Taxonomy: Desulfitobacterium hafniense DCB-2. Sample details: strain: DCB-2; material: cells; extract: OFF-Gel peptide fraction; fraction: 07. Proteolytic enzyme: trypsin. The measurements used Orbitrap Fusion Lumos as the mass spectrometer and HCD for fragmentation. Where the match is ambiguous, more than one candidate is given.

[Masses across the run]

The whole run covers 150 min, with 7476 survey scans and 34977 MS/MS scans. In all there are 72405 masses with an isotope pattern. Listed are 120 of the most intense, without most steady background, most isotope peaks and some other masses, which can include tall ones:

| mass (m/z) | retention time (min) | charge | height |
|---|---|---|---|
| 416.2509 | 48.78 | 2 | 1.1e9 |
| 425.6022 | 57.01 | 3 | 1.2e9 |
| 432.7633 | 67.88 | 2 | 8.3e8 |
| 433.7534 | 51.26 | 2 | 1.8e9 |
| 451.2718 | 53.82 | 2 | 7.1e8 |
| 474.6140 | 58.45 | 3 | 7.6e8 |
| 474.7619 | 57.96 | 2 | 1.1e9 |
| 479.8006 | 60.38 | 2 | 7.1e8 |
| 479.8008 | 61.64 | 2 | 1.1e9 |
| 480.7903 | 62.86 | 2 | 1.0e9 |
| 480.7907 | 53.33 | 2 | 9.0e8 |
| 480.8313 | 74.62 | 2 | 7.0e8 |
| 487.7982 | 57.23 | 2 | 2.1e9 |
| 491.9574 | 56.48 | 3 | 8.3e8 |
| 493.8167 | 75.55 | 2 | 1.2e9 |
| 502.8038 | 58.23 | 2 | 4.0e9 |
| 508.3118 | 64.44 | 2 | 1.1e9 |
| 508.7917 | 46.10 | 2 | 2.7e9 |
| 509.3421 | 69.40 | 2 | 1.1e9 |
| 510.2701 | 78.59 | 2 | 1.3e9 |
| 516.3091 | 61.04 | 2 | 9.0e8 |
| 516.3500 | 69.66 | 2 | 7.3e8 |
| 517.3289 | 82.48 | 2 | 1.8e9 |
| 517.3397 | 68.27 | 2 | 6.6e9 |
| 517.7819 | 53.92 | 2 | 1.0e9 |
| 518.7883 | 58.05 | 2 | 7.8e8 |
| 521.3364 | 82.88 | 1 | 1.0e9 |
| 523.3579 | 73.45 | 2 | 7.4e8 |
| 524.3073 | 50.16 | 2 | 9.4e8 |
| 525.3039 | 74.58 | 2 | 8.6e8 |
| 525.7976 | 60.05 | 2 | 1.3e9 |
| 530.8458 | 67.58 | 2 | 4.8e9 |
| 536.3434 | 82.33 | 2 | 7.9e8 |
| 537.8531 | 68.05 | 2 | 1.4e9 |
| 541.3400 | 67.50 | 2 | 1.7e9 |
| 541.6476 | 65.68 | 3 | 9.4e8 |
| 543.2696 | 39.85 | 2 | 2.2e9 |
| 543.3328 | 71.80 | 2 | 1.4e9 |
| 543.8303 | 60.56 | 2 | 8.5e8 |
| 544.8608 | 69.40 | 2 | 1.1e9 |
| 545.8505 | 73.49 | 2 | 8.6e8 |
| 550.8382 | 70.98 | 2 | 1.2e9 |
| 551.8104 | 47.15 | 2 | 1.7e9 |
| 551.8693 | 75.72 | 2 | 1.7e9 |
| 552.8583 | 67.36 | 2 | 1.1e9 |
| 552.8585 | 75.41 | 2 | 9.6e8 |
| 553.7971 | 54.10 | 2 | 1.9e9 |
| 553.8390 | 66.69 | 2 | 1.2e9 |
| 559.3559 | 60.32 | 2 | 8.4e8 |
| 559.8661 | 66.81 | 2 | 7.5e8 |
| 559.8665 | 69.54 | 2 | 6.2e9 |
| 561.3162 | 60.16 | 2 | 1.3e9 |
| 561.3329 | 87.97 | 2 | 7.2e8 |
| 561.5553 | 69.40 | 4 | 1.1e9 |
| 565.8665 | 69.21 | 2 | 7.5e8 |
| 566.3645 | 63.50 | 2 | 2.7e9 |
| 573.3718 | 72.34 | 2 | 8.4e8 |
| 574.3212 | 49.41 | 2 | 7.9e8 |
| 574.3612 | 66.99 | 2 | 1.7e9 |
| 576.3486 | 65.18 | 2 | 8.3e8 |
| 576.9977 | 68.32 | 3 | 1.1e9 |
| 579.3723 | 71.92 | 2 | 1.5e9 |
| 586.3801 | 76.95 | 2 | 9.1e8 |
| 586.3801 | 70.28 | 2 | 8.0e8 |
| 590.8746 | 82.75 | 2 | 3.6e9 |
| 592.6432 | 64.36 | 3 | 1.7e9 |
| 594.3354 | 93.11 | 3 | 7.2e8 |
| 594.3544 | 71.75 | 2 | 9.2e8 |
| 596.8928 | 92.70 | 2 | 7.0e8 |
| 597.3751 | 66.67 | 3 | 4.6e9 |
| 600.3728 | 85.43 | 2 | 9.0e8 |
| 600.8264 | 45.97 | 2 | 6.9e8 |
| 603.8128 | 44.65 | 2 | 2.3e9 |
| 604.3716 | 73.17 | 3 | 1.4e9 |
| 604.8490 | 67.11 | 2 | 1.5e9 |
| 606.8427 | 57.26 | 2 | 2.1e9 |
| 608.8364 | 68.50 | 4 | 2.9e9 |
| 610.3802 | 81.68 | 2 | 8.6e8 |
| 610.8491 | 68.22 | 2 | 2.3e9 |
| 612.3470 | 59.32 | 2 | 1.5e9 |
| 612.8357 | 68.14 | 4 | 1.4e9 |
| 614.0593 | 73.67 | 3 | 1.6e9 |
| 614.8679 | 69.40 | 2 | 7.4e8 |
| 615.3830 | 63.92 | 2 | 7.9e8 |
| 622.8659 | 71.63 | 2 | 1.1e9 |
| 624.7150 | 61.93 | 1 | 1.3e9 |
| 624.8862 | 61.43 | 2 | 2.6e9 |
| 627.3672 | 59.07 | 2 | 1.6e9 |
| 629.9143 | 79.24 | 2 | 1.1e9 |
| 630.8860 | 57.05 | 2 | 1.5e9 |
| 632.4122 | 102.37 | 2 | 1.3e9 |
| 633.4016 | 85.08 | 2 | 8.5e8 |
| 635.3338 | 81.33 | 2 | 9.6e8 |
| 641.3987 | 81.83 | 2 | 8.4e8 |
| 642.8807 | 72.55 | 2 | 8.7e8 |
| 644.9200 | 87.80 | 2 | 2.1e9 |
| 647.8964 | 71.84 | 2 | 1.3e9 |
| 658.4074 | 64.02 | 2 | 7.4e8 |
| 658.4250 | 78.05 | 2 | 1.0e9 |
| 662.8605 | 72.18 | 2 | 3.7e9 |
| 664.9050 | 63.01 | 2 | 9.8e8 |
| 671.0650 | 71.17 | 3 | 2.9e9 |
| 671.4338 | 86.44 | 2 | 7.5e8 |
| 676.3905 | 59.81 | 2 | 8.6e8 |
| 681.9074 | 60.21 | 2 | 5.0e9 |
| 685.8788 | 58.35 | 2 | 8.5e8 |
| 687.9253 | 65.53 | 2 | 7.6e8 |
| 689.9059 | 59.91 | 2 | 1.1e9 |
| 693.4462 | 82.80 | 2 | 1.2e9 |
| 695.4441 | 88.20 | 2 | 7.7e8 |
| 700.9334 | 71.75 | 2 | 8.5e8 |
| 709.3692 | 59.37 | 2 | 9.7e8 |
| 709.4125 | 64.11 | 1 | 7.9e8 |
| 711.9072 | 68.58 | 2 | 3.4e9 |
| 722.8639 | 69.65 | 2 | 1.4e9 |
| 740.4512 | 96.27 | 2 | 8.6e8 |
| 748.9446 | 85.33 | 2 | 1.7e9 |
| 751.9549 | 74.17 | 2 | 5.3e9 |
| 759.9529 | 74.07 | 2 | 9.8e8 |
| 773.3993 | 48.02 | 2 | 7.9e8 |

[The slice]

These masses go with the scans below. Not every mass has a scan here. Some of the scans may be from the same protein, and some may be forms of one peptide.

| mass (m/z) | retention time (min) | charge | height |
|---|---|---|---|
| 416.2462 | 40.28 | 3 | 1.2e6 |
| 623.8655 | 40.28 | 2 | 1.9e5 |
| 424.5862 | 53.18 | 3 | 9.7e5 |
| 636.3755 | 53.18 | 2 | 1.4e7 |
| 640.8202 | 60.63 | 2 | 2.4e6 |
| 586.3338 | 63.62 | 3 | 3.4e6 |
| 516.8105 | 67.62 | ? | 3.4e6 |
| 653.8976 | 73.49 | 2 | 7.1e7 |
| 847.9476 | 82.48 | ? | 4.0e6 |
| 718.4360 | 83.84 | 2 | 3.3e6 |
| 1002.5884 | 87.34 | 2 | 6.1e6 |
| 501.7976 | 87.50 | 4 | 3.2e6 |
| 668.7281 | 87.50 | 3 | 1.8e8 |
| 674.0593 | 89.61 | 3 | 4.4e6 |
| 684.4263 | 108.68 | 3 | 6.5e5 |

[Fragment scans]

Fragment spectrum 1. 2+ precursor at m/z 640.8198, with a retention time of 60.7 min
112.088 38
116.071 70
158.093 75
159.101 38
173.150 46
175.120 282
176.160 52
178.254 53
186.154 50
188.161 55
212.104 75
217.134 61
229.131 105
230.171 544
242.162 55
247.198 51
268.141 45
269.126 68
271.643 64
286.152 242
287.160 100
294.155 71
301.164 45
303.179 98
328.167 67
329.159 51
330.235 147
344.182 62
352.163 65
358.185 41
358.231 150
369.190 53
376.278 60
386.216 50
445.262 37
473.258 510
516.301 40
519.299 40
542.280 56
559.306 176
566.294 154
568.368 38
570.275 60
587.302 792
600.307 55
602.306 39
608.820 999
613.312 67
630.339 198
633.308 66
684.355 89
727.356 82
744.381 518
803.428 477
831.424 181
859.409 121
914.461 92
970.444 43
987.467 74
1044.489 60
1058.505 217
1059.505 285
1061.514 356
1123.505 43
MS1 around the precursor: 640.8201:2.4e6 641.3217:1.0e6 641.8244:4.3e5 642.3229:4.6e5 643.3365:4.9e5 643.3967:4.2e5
Best match: [+229.1629]-QDNPFM[+15.9949]QR, 99%
Fragment ions: prec-CH4SO²⁺ 608.82, b3 587.30, tag ion 230.17, y6-CH4SO 744.38, b2 473.26, a5 803.43, y1 175.12, y2-NH3 286.15, y5-CH4SO 630.34, b5 831.42, a3 559.31, b1 358.23, a1 330.24, y7-CH4SO 859.41, y2 303.18, b6-CH4SO 914.46, b4 684.36, y1-NH3 158.09, b3-NH3 570.28, y3-CH4SO 386.22, immonium R-NH3 112.09, a2 445.26

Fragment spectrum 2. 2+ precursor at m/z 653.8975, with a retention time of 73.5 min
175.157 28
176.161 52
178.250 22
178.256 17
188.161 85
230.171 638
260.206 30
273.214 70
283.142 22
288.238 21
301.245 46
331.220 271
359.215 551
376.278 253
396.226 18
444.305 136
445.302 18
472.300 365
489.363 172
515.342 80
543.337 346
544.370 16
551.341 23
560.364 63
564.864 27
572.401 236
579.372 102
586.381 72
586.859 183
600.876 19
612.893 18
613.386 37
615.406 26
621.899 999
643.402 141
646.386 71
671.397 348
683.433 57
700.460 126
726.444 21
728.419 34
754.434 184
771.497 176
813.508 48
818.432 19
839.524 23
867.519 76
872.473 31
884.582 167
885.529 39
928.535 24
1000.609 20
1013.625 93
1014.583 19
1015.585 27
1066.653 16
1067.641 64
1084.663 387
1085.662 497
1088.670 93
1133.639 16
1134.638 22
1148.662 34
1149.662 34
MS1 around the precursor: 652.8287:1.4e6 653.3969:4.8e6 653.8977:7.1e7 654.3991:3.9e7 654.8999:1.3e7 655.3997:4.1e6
Best match: [+229.1629]-ELAQM[+15.9949]LK[+229.1629], 99%
Fragment ions: prec-CH4SO²⁺ 621.90, tag ion 230.17, b1 359.22, b2 472.30, b4 671.40, b3 543.34, a1 331.22, y1 376.28, y3-CH4SO 572.40, b5-CH4SO 754.43, y5-CH4SO 771.50, y2 489.36, y6-CH4SO 884.58, a4 643.40, a2 444.31, y4-CH4SO 700.46, a3 515.34, b6-CH4SO 867.52, b5 818.43

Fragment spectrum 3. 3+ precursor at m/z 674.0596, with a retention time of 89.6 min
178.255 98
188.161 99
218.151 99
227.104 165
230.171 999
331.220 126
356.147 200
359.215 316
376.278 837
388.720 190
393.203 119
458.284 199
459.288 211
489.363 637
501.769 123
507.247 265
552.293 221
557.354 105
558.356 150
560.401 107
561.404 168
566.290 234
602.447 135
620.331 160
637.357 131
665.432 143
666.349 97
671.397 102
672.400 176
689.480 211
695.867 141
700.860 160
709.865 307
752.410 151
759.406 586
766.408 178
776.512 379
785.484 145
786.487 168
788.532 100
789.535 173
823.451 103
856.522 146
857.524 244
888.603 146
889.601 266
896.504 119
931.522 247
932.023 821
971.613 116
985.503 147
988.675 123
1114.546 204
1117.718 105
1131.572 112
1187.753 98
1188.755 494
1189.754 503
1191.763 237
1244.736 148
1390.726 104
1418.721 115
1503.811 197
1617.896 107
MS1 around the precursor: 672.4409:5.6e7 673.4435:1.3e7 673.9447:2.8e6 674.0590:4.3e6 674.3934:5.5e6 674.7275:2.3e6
Best match: [+229.1629]-M[+31.9898]NLRPEEISSIIK[+229.1629], 90%
Fragment ions: tag ion 230.17, y1 376.28, y2 489.36, b4-NH3 759.41, y5 776.51, b10²⁺ 709.87, y6 889.60, b2 507.25, b7²⁺ 566.29, y4 689.48, b7-NH3 1114.55, int. PEE 356.15, b4²⁺ 388.72, b11²⁺ 766.41, b3 620.33, b10-H2O²⁺ 700.86, y9 1244.74, b6-NH3 985.50, y3 602.45, b6²⁺ 501.77, b1 393.20, b10 1418.72, b7 1131.57, a10 1390.73, b9²⁺ 666.35

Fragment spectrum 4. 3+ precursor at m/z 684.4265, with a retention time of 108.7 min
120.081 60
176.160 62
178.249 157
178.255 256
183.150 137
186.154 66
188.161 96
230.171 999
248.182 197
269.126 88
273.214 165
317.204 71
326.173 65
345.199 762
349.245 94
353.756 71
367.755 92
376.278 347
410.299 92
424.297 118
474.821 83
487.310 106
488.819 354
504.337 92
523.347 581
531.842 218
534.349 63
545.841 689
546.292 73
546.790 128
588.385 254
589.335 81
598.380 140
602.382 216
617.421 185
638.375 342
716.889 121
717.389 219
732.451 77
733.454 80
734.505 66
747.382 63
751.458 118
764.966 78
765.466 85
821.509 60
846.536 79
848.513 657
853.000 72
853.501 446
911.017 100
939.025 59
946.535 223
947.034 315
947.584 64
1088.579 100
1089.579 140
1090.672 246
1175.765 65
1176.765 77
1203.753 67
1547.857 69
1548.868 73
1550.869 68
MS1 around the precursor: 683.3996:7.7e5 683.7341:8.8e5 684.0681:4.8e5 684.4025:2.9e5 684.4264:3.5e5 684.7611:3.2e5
Best match: [+229.1629]-FK[+229.1629]LENLPIDFK[+229.1629], 99%
Fragment ions: tag ion 230.17, b5²⁺ 545.84, y5 848.51, y2 523.35, b4²⁺ 488.82, y1 376.28, y3 638.38, b5 1090.67, b6²⁺ 602.38, y4 751.46, b3²⁺ 424.30, a1 349.25, b2²⁺ 367.76, b9²⁺ M+1 765.47, y4-H2O 733.45, b9²⁺ 764.97, a6 M+1 1176.77, b6 1203.75, b2 734.51, int. PID 326.17, a6 1175.77, immonium F 120.08

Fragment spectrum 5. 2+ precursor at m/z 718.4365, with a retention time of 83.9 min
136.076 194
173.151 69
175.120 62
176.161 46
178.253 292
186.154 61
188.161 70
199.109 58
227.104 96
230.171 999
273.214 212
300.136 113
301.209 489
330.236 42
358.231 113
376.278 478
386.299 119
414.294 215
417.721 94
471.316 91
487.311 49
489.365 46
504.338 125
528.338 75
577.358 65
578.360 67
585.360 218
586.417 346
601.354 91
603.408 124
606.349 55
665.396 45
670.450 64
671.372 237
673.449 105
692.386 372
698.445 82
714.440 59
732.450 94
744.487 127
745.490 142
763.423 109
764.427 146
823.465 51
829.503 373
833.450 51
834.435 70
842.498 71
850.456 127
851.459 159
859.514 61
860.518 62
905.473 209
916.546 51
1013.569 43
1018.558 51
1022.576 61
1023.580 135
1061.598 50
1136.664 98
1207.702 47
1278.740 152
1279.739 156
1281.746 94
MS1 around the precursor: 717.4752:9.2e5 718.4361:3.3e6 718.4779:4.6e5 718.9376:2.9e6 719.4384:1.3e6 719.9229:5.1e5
Best match: [+229.1629]-AIYDASPLK[+229.1629], 99%
Fragment ions: tag ion 230.17, b1 301.21, y1 376.28, b4 692.39, y3 586.42, b2 414.29, a1 273.21, immonium Y 136.08, b6 850.46, y5 744.49, a2 386.30, b5 763.42, y4 673.45, b3 577.36, y6 M+1 860.52, y7 1022.58, y6 859.51, y2 489.37

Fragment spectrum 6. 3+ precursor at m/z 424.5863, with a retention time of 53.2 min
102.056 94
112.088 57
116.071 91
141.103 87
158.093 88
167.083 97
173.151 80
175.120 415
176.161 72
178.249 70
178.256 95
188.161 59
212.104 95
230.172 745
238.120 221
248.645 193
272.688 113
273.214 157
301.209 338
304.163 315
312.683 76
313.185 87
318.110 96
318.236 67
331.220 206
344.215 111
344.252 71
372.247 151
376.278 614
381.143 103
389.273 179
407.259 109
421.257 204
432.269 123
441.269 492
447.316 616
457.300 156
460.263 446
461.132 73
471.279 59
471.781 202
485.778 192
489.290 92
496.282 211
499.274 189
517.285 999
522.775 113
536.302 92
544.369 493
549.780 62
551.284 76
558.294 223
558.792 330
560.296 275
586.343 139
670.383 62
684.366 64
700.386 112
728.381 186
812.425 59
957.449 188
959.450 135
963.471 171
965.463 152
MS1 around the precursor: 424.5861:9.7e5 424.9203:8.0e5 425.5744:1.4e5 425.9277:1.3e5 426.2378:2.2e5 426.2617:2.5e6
Best match: [+229.1629]-TEGPNPAK[+229.1629], 98%
Fragment ions: b3 517.29, tag ion 230.17, y2 447.32, y1 376.28, y3 544.37, b2 460.26, b1 331.22, b3-H2O 499.27, b5 728.38, a2 432.27, y3²⁺ 272.69, a5 700.39, immonium E 102.06, a3 489.29

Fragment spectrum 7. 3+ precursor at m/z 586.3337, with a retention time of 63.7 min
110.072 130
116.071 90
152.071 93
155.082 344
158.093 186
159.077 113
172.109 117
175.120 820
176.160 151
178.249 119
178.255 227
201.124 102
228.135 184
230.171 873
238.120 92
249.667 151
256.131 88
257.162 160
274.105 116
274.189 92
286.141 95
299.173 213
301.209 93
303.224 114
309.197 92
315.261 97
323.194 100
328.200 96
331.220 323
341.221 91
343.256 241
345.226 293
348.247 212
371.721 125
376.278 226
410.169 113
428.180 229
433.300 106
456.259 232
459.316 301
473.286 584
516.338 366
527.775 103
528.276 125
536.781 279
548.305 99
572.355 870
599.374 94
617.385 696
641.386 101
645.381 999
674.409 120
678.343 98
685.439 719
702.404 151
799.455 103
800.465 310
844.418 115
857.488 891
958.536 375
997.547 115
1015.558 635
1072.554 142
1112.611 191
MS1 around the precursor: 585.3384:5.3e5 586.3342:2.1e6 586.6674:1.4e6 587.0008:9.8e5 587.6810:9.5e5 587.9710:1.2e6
Best match: TK[+229.1629]GEPGTGDIVQAVR, 99%
Fragment ions: b4 645.38, y8 857.49, tag ion 230.17, y5 572.36, y1 175.12, y6 685.44, a4 617.39, y10 1015.56, y4 473.29, y9 958.54, b3 516.34, int. PG 155.08, y7 800.47, b2 459.32, y3 345.23, b9²⁺ 536.78, y4-NH3 456.26, int. PGTGD 428.18, int. VQA 299.17, y11 1112.61, y1-NH3 158.09, int. VQ 228.14, y2-NH3 257.16, b3-H2O²⁺ 249.67, b9 1072.55, b9-H2O²⁺ M+1 528.28, b5²⁺ 371.72, int. TGD 274.11, y10-H2O 997.55, int. GT 159.08, b9-H2O²⁺ 527.78, b6 799.46, int. K[+229.1629]GEP 641.39, b4²⁺ 323.19, y3-NH3 328.20, int. GDI 286.14, int. PGT-H2O 238.12, y2 274.19, int. IVQ 341.22, int. PGT 256.13

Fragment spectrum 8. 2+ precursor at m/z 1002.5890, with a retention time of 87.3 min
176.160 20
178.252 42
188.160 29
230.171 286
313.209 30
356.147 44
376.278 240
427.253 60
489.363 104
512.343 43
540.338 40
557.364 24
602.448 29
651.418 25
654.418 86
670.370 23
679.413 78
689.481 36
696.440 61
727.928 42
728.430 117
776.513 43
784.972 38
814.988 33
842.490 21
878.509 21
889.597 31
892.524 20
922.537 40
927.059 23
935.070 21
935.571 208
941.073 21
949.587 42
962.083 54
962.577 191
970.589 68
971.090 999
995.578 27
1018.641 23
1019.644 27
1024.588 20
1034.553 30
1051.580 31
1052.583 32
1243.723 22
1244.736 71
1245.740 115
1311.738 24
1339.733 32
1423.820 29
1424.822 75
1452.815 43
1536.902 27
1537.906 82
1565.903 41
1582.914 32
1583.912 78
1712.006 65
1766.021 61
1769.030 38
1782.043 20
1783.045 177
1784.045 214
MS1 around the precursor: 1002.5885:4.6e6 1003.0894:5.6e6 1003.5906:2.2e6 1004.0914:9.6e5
Compared with scan 3, the neutral mass is about 15.99 Da lighter. Shared peaks include that scan's y1, y2, y3, y4, y5, y6 and y9.
Best match: [+229.1629]-M[+15.9949]NLRPEEISSIIK[+229.1629], 90%
Fragment ions: tag ion 230.17, y1 376.28, y2 489.36, y9 1244.74, prec-CH4SO²⁺ 970.59, b4-CH4SO 696.44, b2-CH4SO 427.25, y5 776.51, b6-CH4SO 922.54, b3-CH4SO 540.34, y4 689.48, b7-CH4SO M+1 1052.58, b7-CH4SO 1051.58, y6 889.60, y3 602.45, y7 M+1 1019.64, y7 1018.64

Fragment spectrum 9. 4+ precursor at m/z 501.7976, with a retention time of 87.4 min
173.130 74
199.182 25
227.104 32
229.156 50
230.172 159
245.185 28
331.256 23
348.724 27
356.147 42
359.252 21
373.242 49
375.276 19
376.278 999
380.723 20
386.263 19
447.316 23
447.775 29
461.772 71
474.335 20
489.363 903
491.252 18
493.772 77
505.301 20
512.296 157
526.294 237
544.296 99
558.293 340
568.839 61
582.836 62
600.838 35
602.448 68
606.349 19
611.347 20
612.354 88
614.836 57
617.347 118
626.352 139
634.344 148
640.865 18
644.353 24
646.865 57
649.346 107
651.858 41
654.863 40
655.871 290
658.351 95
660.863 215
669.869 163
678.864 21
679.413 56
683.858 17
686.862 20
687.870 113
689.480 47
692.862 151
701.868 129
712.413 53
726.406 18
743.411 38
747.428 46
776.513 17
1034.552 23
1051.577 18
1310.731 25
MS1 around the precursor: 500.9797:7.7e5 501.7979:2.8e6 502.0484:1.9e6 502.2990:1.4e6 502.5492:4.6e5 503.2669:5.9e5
The same neutral mass as scan 8, at another charge and at about the same time. Recurring here: scan 8's y1, y2, y3, y4 and y5.
Best match: [+229.1629]-M[+15.9949]NLRPEEISSIIK[+229.1629], 99%
Fragment ions: y1 376.28, y2 489.36, b7²⁺ 558.29, tag ion 230.17, b10-H2O²⁺ 692.86, b10²⁺ 701.87, b9-H2O²⁺ 649.35, b9²⁺ 658.35, b6²⁺ 493.77, y3 602.45, b8²⁺ 614.84, y4 689.48, int. PEE 356.15, b4-NH3 743.41, int. PE 227.10, y2²⁺ 245.19, y1-NH3 359.25, b4²⁺ 380.72, b2 491.25, b7-CH4SO 1051.58, y5 776.51

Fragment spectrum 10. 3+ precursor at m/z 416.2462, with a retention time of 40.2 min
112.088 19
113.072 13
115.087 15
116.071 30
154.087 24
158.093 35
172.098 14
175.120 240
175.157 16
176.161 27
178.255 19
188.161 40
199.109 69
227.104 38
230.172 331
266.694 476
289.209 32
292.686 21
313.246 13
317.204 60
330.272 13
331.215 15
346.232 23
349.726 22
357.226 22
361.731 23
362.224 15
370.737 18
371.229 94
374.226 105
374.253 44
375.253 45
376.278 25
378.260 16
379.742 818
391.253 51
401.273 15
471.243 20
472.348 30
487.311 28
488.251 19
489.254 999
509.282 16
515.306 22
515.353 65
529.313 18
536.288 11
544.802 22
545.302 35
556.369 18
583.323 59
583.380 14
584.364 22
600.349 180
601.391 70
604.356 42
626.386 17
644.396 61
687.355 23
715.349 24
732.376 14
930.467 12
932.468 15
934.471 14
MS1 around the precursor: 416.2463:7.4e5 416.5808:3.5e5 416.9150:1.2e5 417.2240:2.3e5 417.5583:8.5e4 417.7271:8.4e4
Best match: [+229.1629]-SGDPEK[+229.1629]R, 99%
Fragment ions: b3 489.25, y4²⁺ 379.74, y2²⁺ 266.69, tag ion 230.17, y1 175.12, b2 374.23, y4-NH3²⁺ 371.23, int. PE-CO 199.11, y2-NH3 515.35, y3-NH3 644.40, b1 317.20, int. PE 227.10, y1-NH3 158.09, a1 289.21, int. EK[+229.1629] 487.31, b5 715.35, a5 687.36, a2 346.23, int. PEK[+229.1629] 584.36, b3-H2O 471.24, immonium R-NH3 112.09, y4-H2O²⁺ 370.74, y3²⁺ 331.22

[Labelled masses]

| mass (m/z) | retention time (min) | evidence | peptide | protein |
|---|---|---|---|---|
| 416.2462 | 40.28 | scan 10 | [+229.1629]-SGDPEK[+229.1629]R | pdxS |
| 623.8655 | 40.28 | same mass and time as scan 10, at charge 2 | [+229.1629]-SGDPEK[+229.1629]R | pdxS |
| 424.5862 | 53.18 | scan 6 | [+229.1629]-TEGPNPAK[+229.1629] | Peptidase U62 modulator of DNA gyrase (B8FT81) |
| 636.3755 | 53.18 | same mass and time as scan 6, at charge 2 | [+229.1629]-TEGPNPAK[+229.1629] | Peptidase U62 modulator of DNA gyrase (B8FT81) |
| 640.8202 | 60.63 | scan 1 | [+229.1629]-QDNPFM[+15.9949]QR | Zinc-finger domain-containing protein (B8FZU9) |
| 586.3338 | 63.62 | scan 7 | TK[+229.1629]GEPGTGDIVQAVR | pdxS |
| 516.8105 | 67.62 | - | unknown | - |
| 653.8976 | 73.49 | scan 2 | [+229.1629]-ELAQM[+15.9949]LK[+229.1629] | pdxS |
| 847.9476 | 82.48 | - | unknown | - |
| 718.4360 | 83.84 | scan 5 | [+229.1629]-AIYDASPLK[+229.1629] | Peptidase U62 modulator of DNA gyrase (B8FT81) |
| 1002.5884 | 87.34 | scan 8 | [+229.1629]-M[+15.9949]NLRPEEISSIIK[+229.1629] | atpA |
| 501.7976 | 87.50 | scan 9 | [+229.1629]-M[+15.9949]NLRPEEISSIIK[+229.1629] | atpA |
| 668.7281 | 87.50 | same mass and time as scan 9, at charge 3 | [+229.1629]-M[+15.9949]NLRPEEISSIIK[+229.1629] | atpA |
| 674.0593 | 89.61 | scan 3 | [+229.1629]-M[+31.9898]NLRPEEISSIIK[+229.1629] | atpA |
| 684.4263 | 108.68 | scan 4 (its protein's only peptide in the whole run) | [+229.1629]-FK[+229.1629]LENLPIDFK[+229.1629] | D-isomer specific 2-hydroxyacid dehydrogenase NAD-binding (B8FRX8) (rests on one peptide) |

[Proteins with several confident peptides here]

- Scans 2, 7 and 10: 3 peptides of Pyridoxal 5'-phosphate synthase subunit PdxS (pdxS, B8FZR3). These scans cover residues 11-17, 147-161 and 240-246 of its 291 residues.
- Scans 5 and 6: 2 peptides of Peptidase U62 modulator of DNA gyrase (Dhaf_4088, B8FT81). These scans cover residues 104-120 of its 498 residues.